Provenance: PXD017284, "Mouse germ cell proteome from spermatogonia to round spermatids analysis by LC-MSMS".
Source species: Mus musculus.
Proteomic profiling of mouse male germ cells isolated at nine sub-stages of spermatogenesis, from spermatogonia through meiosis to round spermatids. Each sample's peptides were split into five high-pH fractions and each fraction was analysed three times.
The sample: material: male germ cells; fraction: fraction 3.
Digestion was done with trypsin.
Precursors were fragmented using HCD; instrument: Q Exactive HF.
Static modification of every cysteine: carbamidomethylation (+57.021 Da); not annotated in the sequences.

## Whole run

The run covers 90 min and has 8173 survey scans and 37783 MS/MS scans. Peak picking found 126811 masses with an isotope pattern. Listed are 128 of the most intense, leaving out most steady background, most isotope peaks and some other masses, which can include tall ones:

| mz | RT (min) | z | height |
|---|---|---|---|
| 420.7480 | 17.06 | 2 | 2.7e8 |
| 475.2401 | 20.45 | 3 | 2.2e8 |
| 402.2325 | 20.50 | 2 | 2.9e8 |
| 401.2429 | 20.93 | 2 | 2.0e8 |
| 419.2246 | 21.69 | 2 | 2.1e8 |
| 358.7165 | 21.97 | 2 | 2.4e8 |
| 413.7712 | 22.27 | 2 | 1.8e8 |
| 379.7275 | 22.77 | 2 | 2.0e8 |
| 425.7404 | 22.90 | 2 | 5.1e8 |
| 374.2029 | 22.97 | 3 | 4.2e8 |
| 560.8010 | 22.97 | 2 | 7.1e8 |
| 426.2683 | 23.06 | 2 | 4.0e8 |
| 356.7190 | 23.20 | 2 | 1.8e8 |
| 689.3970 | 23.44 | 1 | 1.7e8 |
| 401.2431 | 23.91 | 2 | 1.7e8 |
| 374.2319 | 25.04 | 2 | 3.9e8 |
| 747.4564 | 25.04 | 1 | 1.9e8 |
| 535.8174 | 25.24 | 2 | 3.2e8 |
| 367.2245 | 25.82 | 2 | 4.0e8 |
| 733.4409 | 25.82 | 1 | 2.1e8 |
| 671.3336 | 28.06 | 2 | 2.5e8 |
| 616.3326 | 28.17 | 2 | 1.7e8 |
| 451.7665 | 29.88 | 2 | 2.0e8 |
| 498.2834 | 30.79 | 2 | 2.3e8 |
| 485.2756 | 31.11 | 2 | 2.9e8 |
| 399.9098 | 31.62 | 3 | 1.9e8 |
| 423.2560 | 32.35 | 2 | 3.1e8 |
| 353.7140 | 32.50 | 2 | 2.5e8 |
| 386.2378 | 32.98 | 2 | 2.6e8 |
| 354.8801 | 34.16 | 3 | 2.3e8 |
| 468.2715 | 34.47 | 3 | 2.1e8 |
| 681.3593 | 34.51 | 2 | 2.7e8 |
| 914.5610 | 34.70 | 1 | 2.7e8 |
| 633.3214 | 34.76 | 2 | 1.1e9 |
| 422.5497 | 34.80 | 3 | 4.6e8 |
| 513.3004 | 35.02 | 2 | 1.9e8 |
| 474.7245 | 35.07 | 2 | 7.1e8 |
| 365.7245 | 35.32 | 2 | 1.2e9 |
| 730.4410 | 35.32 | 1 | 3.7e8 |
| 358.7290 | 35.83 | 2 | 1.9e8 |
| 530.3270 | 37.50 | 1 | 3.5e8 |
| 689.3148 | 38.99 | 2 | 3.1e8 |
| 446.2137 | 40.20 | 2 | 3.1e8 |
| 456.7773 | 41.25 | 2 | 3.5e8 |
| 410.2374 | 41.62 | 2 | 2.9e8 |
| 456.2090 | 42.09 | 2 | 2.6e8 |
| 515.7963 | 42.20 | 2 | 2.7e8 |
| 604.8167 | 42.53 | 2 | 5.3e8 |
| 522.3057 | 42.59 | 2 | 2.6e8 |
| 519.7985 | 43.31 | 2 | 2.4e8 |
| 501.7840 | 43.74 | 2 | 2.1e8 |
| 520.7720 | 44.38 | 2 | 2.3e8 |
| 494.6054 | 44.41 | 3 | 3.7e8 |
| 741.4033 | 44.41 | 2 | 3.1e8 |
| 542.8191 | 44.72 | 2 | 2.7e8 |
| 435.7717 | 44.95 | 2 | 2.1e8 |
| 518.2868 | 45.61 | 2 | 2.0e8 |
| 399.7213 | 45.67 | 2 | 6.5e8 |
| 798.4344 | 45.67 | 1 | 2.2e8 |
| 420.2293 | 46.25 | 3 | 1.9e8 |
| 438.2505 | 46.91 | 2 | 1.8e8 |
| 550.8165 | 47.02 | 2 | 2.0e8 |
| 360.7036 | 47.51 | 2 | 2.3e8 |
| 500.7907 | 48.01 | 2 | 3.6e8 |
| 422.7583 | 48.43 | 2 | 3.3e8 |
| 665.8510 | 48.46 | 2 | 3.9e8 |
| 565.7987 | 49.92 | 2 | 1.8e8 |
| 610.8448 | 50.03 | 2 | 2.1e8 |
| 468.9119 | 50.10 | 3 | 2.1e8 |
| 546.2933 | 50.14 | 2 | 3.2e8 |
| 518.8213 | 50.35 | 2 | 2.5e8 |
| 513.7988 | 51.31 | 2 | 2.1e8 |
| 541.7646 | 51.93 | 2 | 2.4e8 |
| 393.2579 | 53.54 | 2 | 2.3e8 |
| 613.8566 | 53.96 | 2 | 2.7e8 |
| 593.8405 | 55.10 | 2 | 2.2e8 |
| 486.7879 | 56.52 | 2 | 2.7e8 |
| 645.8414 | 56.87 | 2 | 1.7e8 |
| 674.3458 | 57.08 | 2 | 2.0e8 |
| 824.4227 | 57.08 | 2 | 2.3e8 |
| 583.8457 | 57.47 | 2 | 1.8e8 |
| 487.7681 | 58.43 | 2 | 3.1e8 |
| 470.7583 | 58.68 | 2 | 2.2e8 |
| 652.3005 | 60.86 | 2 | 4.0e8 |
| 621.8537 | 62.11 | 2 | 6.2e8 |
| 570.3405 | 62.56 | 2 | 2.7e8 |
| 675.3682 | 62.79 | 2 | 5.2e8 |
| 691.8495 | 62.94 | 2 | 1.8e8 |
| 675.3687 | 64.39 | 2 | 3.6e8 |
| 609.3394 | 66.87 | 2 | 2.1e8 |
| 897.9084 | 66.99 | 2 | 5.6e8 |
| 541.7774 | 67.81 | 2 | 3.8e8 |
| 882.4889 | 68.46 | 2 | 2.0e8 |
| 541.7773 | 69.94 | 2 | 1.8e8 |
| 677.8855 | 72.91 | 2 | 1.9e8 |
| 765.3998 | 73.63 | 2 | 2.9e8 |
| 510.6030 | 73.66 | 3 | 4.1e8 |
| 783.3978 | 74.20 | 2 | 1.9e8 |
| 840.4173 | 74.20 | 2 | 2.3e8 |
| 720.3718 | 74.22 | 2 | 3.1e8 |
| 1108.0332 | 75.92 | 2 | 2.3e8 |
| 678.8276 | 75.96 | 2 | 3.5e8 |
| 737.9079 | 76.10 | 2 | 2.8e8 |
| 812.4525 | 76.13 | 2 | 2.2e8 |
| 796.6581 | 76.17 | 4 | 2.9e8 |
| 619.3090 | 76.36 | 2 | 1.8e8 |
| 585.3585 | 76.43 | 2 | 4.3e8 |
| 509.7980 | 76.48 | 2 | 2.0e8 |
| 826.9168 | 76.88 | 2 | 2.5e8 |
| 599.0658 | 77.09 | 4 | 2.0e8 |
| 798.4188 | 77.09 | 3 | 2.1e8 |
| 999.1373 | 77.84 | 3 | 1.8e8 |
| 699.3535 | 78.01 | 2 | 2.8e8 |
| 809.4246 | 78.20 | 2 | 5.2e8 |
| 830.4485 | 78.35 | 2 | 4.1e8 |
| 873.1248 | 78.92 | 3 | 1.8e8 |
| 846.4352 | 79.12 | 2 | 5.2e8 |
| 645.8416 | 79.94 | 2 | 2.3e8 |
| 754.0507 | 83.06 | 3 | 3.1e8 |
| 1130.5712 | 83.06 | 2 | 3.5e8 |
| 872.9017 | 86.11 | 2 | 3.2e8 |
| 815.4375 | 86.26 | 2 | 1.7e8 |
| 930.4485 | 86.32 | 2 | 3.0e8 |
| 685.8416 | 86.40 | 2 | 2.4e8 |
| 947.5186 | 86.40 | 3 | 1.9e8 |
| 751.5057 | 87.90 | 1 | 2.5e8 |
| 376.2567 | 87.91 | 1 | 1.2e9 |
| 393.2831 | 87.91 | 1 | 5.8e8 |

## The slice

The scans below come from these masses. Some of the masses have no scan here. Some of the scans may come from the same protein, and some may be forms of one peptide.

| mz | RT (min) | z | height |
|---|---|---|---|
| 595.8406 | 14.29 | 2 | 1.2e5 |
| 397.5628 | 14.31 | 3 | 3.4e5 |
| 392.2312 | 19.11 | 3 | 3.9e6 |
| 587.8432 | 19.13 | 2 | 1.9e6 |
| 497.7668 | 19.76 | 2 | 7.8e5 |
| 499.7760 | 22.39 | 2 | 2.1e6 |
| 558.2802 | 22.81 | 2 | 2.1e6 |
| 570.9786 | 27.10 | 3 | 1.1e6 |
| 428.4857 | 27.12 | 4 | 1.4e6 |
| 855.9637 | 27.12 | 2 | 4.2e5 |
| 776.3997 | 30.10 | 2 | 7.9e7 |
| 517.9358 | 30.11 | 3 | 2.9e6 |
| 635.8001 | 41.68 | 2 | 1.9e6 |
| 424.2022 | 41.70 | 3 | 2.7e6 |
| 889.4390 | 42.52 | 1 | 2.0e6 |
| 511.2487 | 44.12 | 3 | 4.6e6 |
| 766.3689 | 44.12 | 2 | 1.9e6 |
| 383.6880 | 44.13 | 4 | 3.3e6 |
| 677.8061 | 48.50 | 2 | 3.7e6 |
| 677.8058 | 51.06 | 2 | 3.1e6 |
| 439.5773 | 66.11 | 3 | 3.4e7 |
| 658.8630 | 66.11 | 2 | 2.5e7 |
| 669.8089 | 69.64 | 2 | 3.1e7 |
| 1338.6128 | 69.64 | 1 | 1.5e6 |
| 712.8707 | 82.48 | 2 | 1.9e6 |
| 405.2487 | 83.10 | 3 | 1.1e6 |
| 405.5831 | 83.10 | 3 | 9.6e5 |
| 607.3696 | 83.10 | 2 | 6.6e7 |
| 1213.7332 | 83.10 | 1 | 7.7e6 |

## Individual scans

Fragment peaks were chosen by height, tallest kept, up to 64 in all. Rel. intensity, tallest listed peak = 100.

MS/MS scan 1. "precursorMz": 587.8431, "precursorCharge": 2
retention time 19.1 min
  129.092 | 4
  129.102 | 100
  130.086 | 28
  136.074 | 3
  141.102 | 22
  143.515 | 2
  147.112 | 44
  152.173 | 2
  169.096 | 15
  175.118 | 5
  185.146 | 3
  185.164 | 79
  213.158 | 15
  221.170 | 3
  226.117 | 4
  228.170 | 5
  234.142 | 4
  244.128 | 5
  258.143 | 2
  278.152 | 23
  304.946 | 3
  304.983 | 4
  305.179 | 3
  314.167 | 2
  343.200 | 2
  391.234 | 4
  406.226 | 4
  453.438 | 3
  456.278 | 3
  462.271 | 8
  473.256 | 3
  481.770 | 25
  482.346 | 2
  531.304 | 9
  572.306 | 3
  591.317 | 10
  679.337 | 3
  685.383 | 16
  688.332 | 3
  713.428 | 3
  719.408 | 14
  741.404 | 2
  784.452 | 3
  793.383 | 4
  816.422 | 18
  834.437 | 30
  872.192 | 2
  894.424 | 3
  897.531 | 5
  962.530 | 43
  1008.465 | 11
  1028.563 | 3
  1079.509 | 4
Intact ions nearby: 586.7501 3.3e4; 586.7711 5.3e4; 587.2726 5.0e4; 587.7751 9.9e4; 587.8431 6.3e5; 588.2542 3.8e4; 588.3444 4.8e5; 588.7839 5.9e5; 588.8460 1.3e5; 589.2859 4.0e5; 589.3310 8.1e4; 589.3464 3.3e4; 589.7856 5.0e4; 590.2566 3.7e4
Peak labels: 147.112: y1 +K, 278.152: y2 +M, 391.234: y3 +L, 462.271: y4 +A, 591.317: y5 +E, 719.408: y6 +K, 834.437: y7 +D, 962.530: y8 +K, 481.770: y8^2+, 531.304: y9^2+ +V, 213.158: b2 +LV, 456.278: b4 +KD, 784.452: b7 +KEA, 897.531: b8 +L, 1028.563: b9 +M, 129.102: y1-H2O, 130.086: y1-NH3, 816.422: y7-H2O, 473.256: y8-NH3^2+, 185.164: a2, 228.170: internal VK, 244.128: internal KD, 258.143: internal KE, 314.167: internal EAL
Shortlist:
  LVKDKEALMK [0.99]
From: Myb-binding protein 1A (Mybbp1a, Q7TPV4)

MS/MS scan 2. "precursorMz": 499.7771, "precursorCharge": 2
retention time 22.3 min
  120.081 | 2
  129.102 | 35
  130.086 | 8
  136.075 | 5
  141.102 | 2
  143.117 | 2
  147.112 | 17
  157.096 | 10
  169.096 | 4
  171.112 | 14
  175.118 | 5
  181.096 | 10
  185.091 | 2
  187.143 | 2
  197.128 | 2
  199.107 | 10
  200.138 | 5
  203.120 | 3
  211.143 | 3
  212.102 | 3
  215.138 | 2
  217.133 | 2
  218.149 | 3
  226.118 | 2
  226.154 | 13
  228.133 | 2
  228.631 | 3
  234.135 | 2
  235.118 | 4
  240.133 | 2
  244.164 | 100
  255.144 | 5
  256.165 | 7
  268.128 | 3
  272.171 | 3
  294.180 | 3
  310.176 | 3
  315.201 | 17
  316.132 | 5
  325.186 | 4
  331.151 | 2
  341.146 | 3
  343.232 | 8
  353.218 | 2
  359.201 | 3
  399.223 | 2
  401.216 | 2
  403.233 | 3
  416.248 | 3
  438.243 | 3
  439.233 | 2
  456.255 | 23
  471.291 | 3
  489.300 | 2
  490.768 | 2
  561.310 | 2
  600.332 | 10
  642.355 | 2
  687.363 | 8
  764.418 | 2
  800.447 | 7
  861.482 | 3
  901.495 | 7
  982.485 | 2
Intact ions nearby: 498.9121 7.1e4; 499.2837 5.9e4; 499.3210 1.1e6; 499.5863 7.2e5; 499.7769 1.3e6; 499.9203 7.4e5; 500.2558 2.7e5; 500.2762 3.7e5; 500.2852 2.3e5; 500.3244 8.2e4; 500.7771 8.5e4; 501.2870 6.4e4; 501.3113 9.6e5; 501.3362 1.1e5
Peak labels: 147.112: y1 +K, 218.149: y2 +A, 315.201: y3 +P, 416.248: y4 +T, 600.332: y6 +PS, 687.363: y7 +S, 800.447: y8 +L, 901.495: y9 +T, 199.107: b2 +PT, 399.223: b4 +LS, 129.102: y1-H2O, 130.086: y1-NH3, 200.138: y2-H2O, 181.096: b2-H2O, 294.180: b3-H2O, 171.112: a2, 490.768: p-H2O^2+
Shortlist:
  PTLSPSTPAK [0.99]
From: Myb-binding protein 1A (Mybbp1a, Q7TPV4)

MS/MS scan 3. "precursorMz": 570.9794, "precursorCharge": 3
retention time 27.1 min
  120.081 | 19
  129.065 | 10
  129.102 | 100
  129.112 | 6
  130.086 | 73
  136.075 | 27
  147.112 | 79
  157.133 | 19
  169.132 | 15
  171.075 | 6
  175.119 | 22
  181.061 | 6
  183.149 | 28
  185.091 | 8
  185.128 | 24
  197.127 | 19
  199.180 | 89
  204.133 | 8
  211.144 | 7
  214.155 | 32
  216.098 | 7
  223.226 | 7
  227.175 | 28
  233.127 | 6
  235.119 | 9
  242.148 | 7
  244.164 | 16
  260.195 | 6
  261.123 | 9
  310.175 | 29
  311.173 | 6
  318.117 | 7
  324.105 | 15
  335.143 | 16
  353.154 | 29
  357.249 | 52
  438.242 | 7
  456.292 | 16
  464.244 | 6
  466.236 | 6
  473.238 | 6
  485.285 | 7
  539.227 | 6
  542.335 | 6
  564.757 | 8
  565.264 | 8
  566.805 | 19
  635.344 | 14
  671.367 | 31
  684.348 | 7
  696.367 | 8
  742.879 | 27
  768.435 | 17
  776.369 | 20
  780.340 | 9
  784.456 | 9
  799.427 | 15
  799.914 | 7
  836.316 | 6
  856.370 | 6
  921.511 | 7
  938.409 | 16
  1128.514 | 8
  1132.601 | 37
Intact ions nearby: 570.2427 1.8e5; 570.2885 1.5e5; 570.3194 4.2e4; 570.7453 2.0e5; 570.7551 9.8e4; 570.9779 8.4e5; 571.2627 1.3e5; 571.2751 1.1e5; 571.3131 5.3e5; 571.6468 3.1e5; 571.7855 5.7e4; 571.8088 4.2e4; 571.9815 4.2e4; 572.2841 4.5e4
Peak labels: 147.112: y1 +K, 260.195: y2 +I, 357.249: y3 +P, 542.335: y5 +GQ, 671.367: y6 +Q[+0.9840], 784.456: y7 +L, 921.511: y8 +H, 1132.601: y10 +PN, 566.805: y10^2+, 635.344: y11^2+ +H, 742.879: y13^2+ +SQ, 799.427: y14^2+ +L, 227.175: b2 +IL, 464.244: b8^2+, 129.102: y1-H2O, 130.086: y1-NH3, 199.180: a2, 183.149: internal PI-CO, 211.144: internal PI, 216.098: internal SQ, 235.119: internal HP, 335.143: internal SQH-H2O, 353.154: internal SQH, 466.236: internal LSQH
Shortlist:
  ILSQHPNHLQ[+0.9840]GQPIK [0.90]
  ILSQHPNHLQGQ[+0.9840]PIK [0.05]
From: Myb-binding protein 1A (Mybbp1a, Q7TPV4)

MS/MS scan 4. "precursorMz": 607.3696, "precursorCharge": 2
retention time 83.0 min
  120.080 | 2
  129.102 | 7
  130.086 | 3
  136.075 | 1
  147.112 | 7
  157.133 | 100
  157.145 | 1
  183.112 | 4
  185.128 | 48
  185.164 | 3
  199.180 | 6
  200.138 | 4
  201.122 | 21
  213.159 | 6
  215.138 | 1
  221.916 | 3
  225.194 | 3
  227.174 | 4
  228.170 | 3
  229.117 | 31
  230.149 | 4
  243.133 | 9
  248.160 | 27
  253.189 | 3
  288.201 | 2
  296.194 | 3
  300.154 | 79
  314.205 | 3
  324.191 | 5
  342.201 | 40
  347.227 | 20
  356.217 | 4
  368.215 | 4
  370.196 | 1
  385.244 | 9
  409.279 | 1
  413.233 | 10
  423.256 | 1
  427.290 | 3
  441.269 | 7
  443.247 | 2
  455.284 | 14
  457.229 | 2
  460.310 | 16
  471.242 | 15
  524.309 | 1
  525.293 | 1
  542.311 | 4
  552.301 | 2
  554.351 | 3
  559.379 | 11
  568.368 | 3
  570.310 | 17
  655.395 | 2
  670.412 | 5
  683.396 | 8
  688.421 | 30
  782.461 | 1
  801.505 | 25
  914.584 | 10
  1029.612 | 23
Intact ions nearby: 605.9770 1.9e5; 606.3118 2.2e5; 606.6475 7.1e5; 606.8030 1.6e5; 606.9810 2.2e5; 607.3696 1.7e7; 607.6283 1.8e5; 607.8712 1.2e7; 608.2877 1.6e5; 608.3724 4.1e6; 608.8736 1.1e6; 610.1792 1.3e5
Peak labels: 147.112: y1 +K, 248.160: y2 +T, 347.227: y3 +V, 460.310: y4 +L, 559.379: y5 +V, 688.421: y6 +E, 801.505: y7 +I, 914.584: y8 +L, 1029.612: y9 +D, 185.128: b2 +AL, 300.154: b3 +D, 129.102: y1-H2O, 130.086: y1-NH3, 230.149: y2-H2O, 670.412: y6-H2O, 157.133: a2, 183.112: internal VT-H2O, 185.164: internal VL-CO, 199.180: internal LI-CO, 201.122: internal VT, 213.159: internal VL, 215.138: internal IE-CO, 227.174: internal LI, 229.117: internal LD, 243.133: internal IE, 296.194: internal LVT-H2O, 314.205: internal LVT, 342.201: internal LDL, 356.217: internal LIE, 441.269: internal EVLV, 455.284: internal LDLI, 471.242: internal DLIE
Shortlist:
  ALDLIEVLVTK [0.99]
From: Myb-binding protein 1A (Mybbp1a, Q7TPV4)

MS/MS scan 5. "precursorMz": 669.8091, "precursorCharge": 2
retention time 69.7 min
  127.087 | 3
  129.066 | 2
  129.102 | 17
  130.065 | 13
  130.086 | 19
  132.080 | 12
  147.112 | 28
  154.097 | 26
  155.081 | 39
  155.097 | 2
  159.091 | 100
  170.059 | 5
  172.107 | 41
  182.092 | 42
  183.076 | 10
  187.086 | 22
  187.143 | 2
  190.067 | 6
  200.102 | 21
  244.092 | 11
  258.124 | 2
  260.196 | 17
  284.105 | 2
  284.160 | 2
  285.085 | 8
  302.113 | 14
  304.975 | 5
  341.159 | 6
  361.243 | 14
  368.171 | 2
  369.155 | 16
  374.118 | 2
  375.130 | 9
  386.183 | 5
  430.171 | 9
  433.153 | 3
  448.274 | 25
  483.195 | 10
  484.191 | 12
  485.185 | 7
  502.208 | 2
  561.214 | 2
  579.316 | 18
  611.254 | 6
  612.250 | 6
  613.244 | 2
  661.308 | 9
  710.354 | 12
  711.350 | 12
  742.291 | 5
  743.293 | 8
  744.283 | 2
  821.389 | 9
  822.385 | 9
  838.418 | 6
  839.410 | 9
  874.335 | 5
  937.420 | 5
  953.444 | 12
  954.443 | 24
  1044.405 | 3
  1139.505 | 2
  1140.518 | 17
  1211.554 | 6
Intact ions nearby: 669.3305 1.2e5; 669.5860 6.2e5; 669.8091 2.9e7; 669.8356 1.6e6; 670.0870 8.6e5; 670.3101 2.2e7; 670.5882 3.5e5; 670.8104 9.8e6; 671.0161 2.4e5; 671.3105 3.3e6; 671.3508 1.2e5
Peak labels: 147.112: y1 +K, 260.196: y2 +L, 361.243: y3 +T, 448.274: y4 +S, 579.316: y5 +M, 710.354: y6 +M, 838.418: y7 +Q, 953.444: y8 +D, 1139.505: y9 +W, 200.102: b2 +QA, 386.183: b3 +W, 129.102: y1-H2O, 130.086: y1-NH3, 821.389: y7-NH3, 182.092: b2-H2O, 183.076: b2-NH3, 368.171: b3-H2O, 369.155: b3-NH3, 483.195: b4-H2O, 611.254: b5-H2O, 742.291: b6-H2O, 172.107: a2, 244.092: internal DQ, 258.124: internal AW, 302.113: internal WD, 375.130: internal DQM, 430.171: internal WDQ, 561.214: internal WDQM, 159.091: immonium W, 822.385: y7-NH3 isotope
Shortlist:
  QAWDQMMSTLK [0.99]
From: Myb-binding protein 1A (Mybbp1a, Q7TPV4)

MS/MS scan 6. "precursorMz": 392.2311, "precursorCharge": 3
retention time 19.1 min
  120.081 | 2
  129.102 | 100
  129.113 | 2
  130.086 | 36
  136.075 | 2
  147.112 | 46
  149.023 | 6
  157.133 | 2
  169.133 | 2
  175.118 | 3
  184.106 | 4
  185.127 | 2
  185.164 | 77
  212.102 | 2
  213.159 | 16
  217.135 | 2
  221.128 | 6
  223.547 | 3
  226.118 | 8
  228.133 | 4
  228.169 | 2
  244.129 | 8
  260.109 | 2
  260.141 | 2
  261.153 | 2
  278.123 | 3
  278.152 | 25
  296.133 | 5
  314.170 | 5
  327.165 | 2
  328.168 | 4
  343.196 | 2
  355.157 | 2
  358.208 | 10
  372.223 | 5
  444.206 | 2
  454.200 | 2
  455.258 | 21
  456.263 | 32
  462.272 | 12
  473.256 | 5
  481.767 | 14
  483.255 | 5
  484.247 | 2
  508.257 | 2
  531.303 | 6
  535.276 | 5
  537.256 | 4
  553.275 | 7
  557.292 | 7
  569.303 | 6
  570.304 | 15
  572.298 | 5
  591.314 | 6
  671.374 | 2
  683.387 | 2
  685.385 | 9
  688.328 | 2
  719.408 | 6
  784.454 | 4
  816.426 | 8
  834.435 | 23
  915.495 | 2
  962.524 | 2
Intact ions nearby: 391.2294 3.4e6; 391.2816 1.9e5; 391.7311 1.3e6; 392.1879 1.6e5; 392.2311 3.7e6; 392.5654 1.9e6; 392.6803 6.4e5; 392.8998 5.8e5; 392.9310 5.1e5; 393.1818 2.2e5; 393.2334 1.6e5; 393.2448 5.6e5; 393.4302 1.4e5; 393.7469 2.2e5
The same neutral mass as scan 1, in a different charge state and at about the same time. The peaks in common include scan 1's y2, y4, y5, y6, y7, y8, y8^2+ and y9^2+.
Peak labels: 147.112: y1 +K, 278.152: y2 +M, 462.272: y4 +AL, 591.314: y5 +E, 719.408: y6 +K, 834.435: y7 +D, 962.524: y8 +K, 481.767: y8^2+, 531.303: y9^2+ +V, 213.159: b2 +LV, 784.454: b7, 129.102: y1-H2O, 130.086: y1-NH3, 260.141: y2-H2O, 816.426: y7-H2O, 473.256: y8-NH3^2+, 185.164: a2, 157.133: internal AL-CO, 185.127: internal AL, 228.169: internal VK, 244.129: internal KD, 314.170: internal EAL, 343.196: internal VKD, 372.223: internal KDK, 444.206: internal DKEA
Shortlist:
  LVKDKEALMK [0.99]
From: Myb-binding protein 1A (Mybbp1a, Q7TPV4)

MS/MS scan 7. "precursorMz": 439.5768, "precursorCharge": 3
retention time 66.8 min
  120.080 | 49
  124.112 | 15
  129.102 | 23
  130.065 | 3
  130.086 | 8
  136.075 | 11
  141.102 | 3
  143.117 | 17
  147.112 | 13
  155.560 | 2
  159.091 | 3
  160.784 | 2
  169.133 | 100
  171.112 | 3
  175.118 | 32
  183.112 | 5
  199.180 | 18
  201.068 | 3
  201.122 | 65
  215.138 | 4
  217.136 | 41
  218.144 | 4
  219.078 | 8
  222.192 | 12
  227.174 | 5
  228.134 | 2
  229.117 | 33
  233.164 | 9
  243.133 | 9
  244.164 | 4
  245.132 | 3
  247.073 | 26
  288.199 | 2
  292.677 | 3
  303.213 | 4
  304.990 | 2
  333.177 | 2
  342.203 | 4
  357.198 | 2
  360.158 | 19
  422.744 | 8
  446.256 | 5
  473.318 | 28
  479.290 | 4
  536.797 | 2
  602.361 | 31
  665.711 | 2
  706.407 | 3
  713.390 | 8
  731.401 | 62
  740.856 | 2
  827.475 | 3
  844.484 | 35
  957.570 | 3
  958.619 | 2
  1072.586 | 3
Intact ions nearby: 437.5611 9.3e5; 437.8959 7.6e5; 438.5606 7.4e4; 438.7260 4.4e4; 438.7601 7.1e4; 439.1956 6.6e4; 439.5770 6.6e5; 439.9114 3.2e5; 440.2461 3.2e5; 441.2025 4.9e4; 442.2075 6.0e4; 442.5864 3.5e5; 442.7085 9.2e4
Peak labels: 175.118: y1 +R, 303.213: y2 +K, 473.318: y4 +GL, 602.361: y5 +E, 731.401: y6 +E, 844.484: y7 +L, 422.744: y7^2+, 957.570: y8 +L, 479.290: y8^2+, 1072.586: y9 +D, 536.797: y9^2+, 245.132: b2 +LM, 360.158: b3 +D, 292.677: y5-H2O^2+, 713.390: y6-H2O, 357.198: y6-H2O^2+, 217.136: a2, 342.203: internal DLL
Shortlist:
  LMDLLEEGLKR [0.99]
From: Arginine--tRNA ligase, cytoplasmic (Rars1, Q9D0I9)

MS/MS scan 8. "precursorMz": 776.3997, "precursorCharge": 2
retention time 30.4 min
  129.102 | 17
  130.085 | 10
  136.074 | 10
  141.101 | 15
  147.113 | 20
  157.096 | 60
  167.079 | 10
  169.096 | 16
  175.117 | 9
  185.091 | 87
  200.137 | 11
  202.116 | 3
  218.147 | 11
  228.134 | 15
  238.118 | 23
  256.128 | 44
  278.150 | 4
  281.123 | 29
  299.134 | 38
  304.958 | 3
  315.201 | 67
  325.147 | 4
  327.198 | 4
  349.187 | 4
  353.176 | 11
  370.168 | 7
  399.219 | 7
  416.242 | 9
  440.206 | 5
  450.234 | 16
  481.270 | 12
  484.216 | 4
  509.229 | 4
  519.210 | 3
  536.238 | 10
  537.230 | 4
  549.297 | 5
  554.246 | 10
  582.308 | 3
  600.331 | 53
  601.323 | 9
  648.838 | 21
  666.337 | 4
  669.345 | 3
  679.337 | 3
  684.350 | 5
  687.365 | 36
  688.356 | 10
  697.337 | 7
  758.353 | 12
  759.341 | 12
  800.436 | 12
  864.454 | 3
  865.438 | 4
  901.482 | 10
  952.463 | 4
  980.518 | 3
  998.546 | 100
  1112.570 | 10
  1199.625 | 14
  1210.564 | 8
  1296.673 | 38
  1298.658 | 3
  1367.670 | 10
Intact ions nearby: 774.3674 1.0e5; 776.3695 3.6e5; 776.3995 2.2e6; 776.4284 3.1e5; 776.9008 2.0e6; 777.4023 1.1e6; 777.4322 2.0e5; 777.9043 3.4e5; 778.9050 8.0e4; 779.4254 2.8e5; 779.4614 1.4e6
Against scan 2, the neutral mass is about 553.25 Da heavier. The peaks in common include that scan's y1, y2, y3, y4, y6, y7, y8 and y9. Shifted by that mass: that scan's b4 to 952.463 (b10 here).
Peak labels: 147.113: y1 +K, 218.147: y2 +A, 315.201: y3 +P, 416.242: y4 +T, 600.331: y6 +PS, 687.365: y7 +S, 800.436: y8 +L, 901.482: y9 +T, 998.546: y10 +P, 1112.570: y11 +N, 1199.625: y12 +S, 1296.673: y13 +P, 648.838: y13^2+, 684.350: y14^2+ +A, 185.091: b2 +SP, 256.128: b3 +A, 353.176: b4 +P, 440.206: b5 +S, 554.246: b6 +N, 865.438: b9 +PTL, 952.463: b10 +S, 129.102: y1-H2O, 130.085: y1-NH3, 200.137: y2-H2O, 399.219: y4-NH3, 669.345: y7-H2O, 980.518: y10-H2O, 167.079: b2-H2O, 238.118: b3-H2O, 536.238: b6-H2O, 537.230: b6-NH3, 157.096: a2, 228.134: a3, 141.101: internal PA-CO, 169.096: internal PA, 281.123: internal PSN-H2O, 299.134: internal PSN, 370.168: internal APSN
Shortlist:
  SPAPSNPTLSPSTPAK [0.99]
From: Myb-binding protein 1A (Mybbp1a, Q7TPV4)

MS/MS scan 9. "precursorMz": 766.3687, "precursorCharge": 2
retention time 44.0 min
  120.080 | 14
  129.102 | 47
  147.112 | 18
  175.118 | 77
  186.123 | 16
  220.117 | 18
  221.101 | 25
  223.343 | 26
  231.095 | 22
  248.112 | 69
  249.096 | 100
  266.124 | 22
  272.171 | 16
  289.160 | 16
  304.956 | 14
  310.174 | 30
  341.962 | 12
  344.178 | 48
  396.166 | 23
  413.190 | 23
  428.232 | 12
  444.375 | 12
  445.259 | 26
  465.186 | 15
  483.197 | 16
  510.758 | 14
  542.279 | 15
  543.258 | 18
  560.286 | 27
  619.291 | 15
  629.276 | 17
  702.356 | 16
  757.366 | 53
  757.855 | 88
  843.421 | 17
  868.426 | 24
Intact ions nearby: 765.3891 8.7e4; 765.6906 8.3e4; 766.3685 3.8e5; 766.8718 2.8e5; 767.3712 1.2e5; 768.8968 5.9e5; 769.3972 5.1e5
Peak labels: 175.118: y1 +R, 289.160: y2 +N, 445.259: y3 +R, 560.286: y4 +D, 266.124: b2 +QH, 413.190: b3 +F, 428.232: y3-NH3, 542.279: y4-H2O, 543.258: y4-NH3, 868.426: y7-NH3, 248.112: b2-H2O, 249.096: b2-NH3, 396.166: b3-NH3, 483.197: b4-NH3, 629.276: b5-H2O, 757.366: p-H2O^2+, 757.855: p-NH3^2+, 120.080: immonium F
Shortlist:
  QHFSFPLDDRNR [0.99]
From: Myb-binding protein 1A (Mybbp1a, Q7TPV4)

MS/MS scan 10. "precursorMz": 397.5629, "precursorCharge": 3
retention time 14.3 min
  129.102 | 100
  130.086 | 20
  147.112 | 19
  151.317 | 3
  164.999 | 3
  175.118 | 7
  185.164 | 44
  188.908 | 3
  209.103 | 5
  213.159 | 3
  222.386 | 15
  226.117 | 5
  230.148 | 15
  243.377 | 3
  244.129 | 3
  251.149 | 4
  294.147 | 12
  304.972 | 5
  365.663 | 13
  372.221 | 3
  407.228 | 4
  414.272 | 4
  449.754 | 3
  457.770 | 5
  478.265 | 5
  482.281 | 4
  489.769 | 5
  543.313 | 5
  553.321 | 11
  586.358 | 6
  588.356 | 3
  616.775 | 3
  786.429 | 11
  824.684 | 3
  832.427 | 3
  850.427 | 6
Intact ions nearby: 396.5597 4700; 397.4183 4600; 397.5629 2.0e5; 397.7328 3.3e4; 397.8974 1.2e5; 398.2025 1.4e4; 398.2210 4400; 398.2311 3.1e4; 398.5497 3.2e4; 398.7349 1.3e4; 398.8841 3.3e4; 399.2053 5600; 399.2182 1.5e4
Relative to scan 1, this peptide measures about 16.00 Da heavier. Recurring here: that scan's b2 and y1. Moved by the same mass, divided by the ion's charge: that scan's y2 to 294.147, y3 to 407.228, y4 to 478.265, y7 to 850.427, y8^2+ to 489.769.
Peak labels: 147.112: y1 +K, 294.147: y2 +M[+15.9949], 407.228: y3 +L, 478.265: y4 +A, 850.427: y7 +DKE, 489.769: y8^2+ +K, 213.159: b2 +LV, 129.102: y1-H2O, 130.086: y1-NH3, 230.148: y2-CH4SO, 414.272: y4-CH4SO, 543.313: y5-CH4SO, 786.429: y7-CH4SO, 832.427: y7-H2O, 457.770: y8-CH4SO^2+, 185.164: a2, 372.221: internal KDK
Shortlist:
  LVKDKEALM[+15.9949]K [0.99]
From: Myb-binding protein 1A (Mybbp1a, Q7TPV4)

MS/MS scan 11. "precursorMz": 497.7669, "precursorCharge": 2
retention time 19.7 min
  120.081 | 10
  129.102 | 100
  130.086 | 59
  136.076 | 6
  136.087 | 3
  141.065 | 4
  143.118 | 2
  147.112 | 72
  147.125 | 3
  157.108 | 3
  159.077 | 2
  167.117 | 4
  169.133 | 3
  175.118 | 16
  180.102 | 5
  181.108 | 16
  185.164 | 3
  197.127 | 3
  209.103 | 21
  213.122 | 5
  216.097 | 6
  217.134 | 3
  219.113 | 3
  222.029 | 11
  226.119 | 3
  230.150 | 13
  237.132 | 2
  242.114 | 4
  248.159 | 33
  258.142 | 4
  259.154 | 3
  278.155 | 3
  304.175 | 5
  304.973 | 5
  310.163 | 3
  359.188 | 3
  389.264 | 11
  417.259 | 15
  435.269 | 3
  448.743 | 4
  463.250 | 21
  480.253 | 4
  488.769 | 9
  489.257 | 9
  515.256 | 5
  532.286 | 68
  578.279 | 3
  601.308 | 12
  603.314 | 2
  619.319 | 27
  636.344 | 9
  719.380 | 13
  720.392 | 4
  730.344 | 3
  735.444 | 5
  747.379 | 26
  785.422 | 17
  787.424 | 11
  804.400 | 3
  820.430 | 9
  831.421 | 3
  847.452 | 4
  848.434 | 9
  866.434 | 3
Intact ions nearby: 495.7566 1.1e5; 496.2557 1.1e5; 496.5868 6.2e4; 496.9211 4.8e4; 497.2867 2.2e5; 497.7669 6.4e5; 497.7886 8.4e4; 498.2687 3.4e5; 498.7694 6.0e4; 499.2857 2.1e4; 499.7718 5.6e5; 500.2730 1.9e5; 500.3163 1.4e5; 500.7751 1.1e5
Peak labels: 147.112: y1 +K, 248.159: y2 +T, 463.250: y4 +SQ, 578.279: y5 +N[+0.9840], 304.175: b2 +RF, 417.259: b3 +L, 532.286: b4 +N[+0.9840], 619.319: b5 +S, 310.163: b5^2+, 747.379: b6 +Q, 848.434: b7 +T, 129.102: y1-H2O, 130.086: y1-NH3, 230.150: y2-H2O, 359.188: y3-NH3, 515.256: b4-NH3, 601.308: b5-H2O, 730.344: b6-NH3, 389.264: a3, 719.380: a6, 820.430: a7, 488.769: p-H2O^2+, 489.257: p-NH3^2+, 216.097: internal SQ, 120.081: immonium F
Shortlist:
  RFLN[+0.9840]SQTK [0.99]
From: Leucine-rich repeat-containing protein 47 (Lrrc47, Q505F5)

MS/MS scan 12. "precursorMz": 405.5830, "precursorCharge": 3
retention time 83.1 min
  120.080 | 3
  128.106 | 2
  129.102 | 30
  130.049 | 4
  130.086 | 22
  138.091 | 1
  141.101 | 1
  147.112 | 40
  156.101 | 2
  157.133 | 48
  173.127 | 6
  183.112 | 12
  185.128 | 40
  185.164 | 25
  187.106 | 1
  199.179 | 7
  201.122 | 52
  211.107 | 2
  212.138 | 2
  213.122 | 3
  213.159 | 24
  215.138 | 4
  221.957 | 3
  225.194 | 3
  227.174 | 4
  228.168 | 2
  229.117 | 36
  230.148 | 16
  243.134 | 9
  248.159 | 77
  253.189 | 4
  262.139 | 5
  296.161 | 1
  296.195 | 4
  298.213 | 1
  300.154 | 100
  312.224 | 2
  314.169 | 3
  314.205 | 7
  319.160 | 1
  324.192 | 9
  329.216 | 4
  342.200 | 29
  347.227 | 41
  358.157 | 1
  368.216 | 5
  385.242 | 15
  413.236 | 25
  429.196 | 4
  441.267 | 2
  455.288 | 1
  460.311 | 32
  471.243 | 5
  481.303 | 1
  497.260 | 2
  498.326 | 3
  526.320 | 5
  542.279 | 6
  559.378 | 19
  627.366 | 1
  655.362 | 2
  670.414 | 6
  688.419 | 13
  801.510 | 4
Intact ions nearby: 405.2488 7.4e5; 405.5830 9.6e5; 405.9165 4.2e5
Peak labels: 147.112: y1 +K, 248.159: y2 +T, 347.227: y3 +V, 460.311: y4 +L, 559.378: y5 +V, 688.419: y6 +E, 801.510: y7 +I, 185.128: b2 +AL, 300.154: b3 +D, 413.236: b4 +L, 526.320: b5 +I, 655.362: b6 +E, 129.102: y1-H2O, 130.086: y1-NH3, 230.148: y2-H2O, 329.216: y3-H2O, 670.414: y6-H2O, 157.133: a2, 385.242: a4, 498.326: a5, 627.366: a6, 173.127: internal VT-CO, 183.112: internal VT-H2O, 185.164: internal VL-CO, 199.179: internal LI-CO, 201.122: internal VT, 213.159: internal VL, 215.138: internal IE-CO, 227.174: internal LI, 229.117: internal LD, 243.134: internal IE, 296.195: internal LVT-H2O, 312.224: internal VLV, 314.205: internal LVT, 342.200: internal LDL, 441.267: internal EVLV, 455.288: internal LDLI, 471.243: internal DLIE
Shortlist:
  ALDLIEVLVTK as its M+1 isotope [0.99]
From: Myb-binding protein 1A (Mybbp1a, Q7TPV4)

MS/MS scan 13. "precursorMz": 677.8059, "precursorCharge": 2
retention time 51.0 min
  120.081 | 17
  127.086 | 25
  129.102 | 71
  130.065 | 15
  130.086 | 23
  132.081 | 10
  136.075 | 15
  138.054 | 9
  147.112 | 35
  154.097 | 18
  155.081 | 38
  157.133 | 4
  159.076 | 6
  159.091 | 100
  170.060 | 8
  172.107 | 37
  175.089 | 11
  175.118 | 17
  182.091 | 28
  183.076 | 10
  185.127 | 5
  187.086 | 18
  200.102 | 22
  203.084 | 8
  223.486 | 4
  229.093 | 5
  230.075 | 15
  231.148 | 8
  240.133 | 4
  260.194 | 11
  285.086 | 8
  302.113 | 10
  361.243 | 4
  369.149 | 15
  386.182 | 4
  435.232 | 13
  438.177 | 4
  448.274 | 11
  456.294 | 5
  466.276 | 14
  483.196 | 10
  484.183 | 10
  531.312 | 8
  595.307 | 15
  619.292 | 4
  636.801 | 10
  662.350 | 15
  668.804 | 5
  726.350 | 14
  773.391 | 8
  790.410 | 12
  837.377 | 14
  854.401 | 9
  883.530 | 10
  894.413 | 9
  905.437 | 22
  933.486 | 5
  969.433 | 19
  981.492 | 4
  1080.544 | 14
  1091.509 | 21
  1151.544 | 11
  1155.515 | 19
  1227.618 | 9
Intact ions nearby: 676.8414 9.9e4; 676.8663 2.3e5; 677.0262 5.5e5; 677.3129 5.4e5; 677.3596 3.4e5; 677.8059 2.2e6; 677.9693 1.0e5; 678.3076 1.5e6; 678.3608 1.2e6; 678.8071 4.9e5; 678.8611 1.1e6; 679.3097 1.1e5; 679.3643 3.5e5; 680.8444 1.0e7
Relative to scan 5, the neutral mass is about 15.99 Da heavier. Recurring here: scan 5's b2, b3, y1, y2, y3 and y4. Moved by the same mass: that scan's y5 to 595.307, y6 to 726.350, y7 to 854.401, y8 to 969.433, y9 to 1155.515.
Peak labels: 147.112: y1 +K, 260.194: y2 +L, 361.243: y3 +T, 448.274: y4 +S, 595.307: y5 +M[+15.9949], 726.350: y6 +M, 854.401: y7 +Q, 969.433: y8 +D, 1155.515: y9 +W, 200.102: b2 +QA, 386.182: b3 +W, 129.102: y1-H2O, 130.086: y1-NH3, 531.312: y5-CH4SO, 662.350: y6-CH4SO, 790.410: y7-CH4SO, 837.377: y7-NH3, 905.437: y8-CH4SO, 1091.509: y9-CH4SO, 182.091: b2-H2O, 183.076: b2-NH3, 369.149: b3-NH3, 483.196: b4-H2O, 484.183: b4-NH3, 172.107: a2, 668.804: p-H2O^2+, 302.113: internal WD, 159.091: immonium W
Shortlist:
  QAWDQMM[+15.9949]STLK [0.95]
From: Myb-binding protein 1A (Mybbp1a, Q7TPV4)

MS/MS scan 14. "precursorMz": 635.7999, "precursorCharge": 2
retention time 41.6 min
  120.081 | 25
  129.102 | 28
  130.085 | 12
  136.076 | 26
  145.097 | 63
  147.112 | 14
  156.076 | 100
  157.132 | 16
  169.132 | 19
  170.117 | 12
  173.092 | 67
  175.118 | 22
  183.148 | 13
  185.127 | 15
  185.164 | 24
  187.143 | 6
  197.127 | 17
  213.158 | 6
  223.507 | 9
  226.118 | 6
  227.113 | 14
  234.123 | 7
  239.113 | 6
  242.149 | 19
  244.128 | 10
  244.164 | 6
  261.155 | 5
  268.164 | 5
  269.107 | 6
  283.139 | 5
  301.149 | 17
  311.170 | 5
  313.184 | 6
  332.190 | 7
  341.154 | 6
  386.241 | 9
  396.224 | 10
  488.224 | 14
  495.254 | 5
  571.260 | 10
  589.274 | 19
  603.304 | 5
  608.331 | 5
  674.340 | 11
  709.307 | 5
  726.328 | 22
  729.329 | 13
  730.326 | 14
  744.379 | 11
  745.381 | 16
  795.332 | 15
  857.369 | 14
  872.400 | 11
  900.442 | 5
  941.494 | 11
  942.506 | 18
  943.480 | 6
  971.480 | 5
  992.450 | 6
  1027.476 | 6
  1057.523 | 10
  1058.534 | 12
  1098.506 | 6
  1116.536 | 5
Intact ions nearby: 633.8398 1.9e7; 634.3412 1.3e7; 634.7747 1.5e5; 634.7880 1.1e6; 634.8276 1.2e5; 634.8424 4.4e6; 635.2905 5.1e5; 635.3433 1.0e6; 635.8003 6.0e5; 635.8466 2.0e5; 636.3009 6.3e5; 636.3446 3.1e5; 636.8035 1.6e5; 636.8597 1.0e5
Peak labels: 156.076: y1 +H, 227.113: y2 +A, 341.154: y3 +N, 488.224: y4 +F, 589.274: y5 +T, 726.328: y6 +H, 857.369: y7 +M, 1027.476: y9 +GL, 1098.506: y10 +A, 173.092: b2 +TA, 244.128: b3 +A, 301.149: b4 +G, 571.260: y5-H2O, 709.307: y6-NH3, 226.118: b3-H2O, 283.139: b4-H2O, 396.224: b5-H2O, 145.097: a2, 239.113: internal HT, 242.149: internal AGL, 269.107: internal MH, 313.184: internal AAGL, 120.081: immonium F
Shortlist:
  TAAGLMHTFNAH [0.99]
From: Selenide, water dikinase 1 (Sephs1, Q8BH69) (or a close relative)

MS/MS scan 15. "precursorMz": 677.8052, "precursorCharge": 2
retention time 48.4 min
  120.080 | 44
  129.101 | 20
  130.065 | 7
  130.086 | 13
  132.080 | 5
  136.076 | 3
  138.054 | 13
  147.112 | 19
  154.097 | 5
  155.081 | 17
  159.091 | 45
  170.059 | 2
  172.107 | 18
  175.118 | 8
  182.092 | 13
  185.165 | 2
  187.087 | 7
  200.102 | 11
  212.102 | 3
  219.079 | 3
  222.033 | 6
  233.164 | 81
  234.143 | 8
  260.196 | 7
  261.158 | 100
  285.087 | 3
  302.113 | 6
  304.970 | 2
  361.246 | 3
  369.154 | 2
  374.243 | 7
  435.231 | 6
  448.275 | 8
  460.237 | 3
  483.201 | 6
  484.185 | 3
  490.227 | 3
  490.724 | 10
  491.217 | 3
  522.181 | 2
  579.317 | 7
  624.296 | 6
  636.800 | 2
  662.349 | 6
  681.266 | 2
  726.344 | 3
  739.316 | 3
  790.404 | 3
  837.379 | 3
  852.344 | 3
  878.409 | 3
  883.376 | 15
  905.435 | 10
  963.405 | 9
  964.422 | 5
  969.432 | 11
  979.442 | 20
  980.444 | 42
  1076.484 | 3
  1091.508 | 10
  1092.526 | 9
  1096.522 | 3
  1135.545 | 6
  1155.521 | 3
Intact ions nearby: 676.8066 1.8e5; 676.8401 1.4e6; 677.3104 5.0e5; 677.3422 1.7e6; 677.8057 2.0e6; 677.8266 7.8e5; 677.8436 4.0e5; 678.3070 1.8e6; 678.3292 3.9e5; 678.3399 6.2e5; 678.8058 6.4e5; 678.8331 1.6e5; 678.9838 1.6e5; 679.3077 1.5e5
The same precursor as scan 13, but 3 min earlier. A modification may sit on another residue here, which would move the fragments between the two sites. The peaks in common include that scan's b2, y1, y2, y3, y4, y6, y8 and y9.
Peak labels: 147.112: y1 +K, 260.196: y2 +L, 361.246: y3 +T, 448.275: y4 +S, 579.317: y5 +M, 726.344: y6 +M[+15.9949], 969.432: y8 +DQ, 1155.521: y9 +W, 200.102: b2 +QA, 129.101: y1-H2O, 130.086: y1-NH3, 662.349: y6-CH4SO, 837.379: y7-NH3, 905.435: y8-CH4SO, 182.092: b2-H2O, 369.154: b3-NH3, 483.201: b4-H2O, 484.185: b4-NH3, 172.107: a2, 159.091: immonium W
Shortlist:
  QAWDQM[+15.9949]MSTLK [0.98]
From: Myb-binding protein 1A (Mybbp1a, Q7TPV4)

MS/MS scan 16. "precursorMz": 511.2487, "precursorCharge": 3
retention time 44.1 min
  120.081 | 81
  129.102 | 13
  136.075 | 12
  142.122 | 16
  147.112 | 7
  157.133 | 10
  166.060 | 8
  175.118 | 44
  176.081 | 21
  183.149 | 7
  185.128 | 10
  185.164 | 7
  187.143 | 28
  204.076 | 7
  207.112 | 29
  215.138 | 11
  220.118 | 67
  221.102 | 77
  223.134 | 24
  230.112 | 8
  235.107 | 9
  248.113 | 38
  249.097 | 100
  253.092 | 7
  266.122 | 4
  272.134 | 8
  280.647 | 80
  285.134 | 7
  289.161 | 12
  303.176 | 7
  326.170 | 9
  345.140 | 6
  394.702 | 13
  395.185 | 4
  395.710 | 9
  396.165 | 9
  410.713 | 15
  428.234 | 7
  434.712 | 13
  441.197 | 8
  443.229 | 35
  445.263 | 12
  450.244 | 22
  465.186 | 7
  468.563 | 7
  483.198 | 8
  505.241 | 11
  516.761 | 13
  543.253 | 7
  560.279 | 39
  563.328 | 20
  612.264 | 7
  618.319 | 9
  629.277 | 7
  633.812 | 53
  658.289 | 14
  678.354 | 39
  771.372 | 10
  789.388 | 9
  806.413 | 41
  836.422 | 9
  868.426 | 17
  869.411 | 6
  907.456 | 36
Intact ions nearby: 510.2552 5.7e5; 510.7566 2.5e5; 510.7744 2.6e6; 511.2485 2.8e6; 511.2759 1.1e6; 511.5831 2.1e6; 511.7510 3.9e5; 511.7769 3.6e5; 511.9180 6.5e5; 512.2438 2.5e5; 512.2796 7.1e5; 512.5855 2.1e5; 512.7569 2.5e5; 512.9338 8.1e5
Same neutral mass as scan 9, at another charge and at about the same time. Shared peaks include that scan's b2, y1, y2 and y3.
Peak labels: 175.118: y1 +R, 289.161: y2 +N, 445.263: y3 +R, 223.134: y3^2+, 280.647: y4^2+ +D, 394.702: y6^2+ +LD, 443.229: y7^2+ +P, 516.761: y8^2+ +F, 633.812: y10^2+ +FS, 468.563: y11^3+ +H, 266.122: b2 +QH, 272.134: y2-NH3, 428.234: y3-NH3, 658.289: y5-NH3, 771.372: y6-NH3, 868.426: y7-NH3, 434.712: y7-NH3^2+, 248.113: b2-H2O, 249.097: b2-NH3, 395.185: b3-H2O, 396.165: b3-NH3, 483.198: b4-NH3, 629.277: b5-H2O, 505.241: p-H2O^3+, 207.112: internal FS-CO, 235.107: internal FS, 285.134: internal HF, 326.170: internal PLD, 441.197: internal PLDD, 120.081: immonium F
Shortlist:
  QHFSFPLDDRNR [0.99]
From: Myb-binding protein 1A (Mybbp1a, Q7TPV4)
Apparently also in the isolation window: ITQDIFQR, 2+, precursor 510.77. Ions: 215.138: b2, 303.176: y2, 450.244: y3, 563.328: y4, 678.354: y5, 806.413: y6, 907.456: y7

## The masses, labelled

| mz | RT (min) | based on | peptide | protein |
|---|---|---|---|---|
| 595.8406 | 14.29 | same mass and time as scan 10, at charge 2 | LVKDKEALM[+15.9949]K | Mybbp1a |
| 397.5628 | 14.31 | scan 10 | LVKDKEALM[+15.9949]K | Mybbp1a |
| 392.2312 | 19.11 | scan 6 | LVKDKEALMK | Mybbp1a |
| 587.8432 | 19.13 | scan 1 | LVKDKEALMK | Mybbp1a |
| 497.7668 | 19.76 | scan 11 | RFLN[+0.9840]SQTK | Lrrc47 |
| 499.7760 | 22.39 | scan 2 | PTLSPSTPAK | Mybbp1a |
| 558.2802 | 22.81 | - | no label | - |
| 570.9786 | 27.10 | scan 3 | ILSQHPNHLQ[+0.9840]GQPIK (site uncertain) | Mybbp1a |
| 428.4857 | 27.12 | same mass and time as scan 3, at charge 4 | ILSQHPNHLQ[+0.9840]GQPIK (site uncertain) | Mybbp1a |
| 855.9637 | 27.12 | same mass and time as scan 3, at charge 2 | ILSQHPNHLQ[+0.9840]GQPIK (site uncertain) | Mybbp1a |
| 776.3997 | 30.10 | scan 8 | SPAPSNPTLSPSTPAK | Mybbp1a |
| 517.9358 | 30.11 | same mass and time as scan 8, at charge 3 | SPAPSNPTLSPSTPAK | Mybbp1a |
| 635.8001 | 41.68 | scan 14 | TAAGLMHTFNAH | Sephs1 (or a close relative) |
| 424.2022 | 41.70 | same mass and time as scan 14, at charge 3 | TAAGLMHTFNAH | Sephs1 (or a close relative) |
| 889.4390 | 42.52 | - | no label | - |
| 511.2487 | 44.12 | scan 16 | QHFSFPLDDRNR | Mybbp1a |
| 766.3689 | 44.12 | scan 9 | QHFSFPLDDRNR | Mybbp1a |
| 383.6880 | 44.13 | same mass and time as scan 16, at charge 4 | QHFSFPLDDRNR | Mybbp1a |
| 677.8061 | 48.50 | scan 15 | QAWDQM[+15.9949]MSTLK | Mybbp1a |
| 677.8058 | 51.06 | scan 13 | QAWDQMM[+15.9949]STLK | Mybbp1a |
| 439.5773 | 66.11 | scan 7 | LMDLLEEGLKR | Rars1 |
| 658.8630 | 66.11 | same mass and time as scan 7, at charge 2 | LMDLLEEGLKR | Rars1 |
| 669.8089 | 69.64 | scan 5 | QAWDQMMSTLK | Mybbp1a |
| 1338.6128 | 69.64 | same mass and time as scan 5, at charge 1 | QAWDQMMSTLK | Mybbp1a |
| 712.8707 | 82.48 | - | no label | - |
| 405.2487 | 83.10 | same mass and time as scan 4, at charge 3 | ALDLIEVLVTK | Mybbp1a |
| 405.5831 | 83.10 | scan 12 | ALDLIEVLVTK as its M+1 isotope | Mybbp1a |
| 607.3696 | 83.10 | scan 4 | ALDLIEVLVTK | Mybbp1a |
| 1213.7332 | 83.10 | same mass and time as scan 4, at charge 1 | ALDLIEVLVTK | Mybbp1a |

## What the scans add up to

- Scans 1, 2, 3, 4, 5, 6, 8, 9, 10, 12, 13, 15 and 16: 7 peptides of Myb-binding protein 1A (Mybbp1a, Q7TPV4). These scans cover residues 147-156, 163-177, 497-508, 569-579, 827-837 and 1244-1259 of its 1344 residues.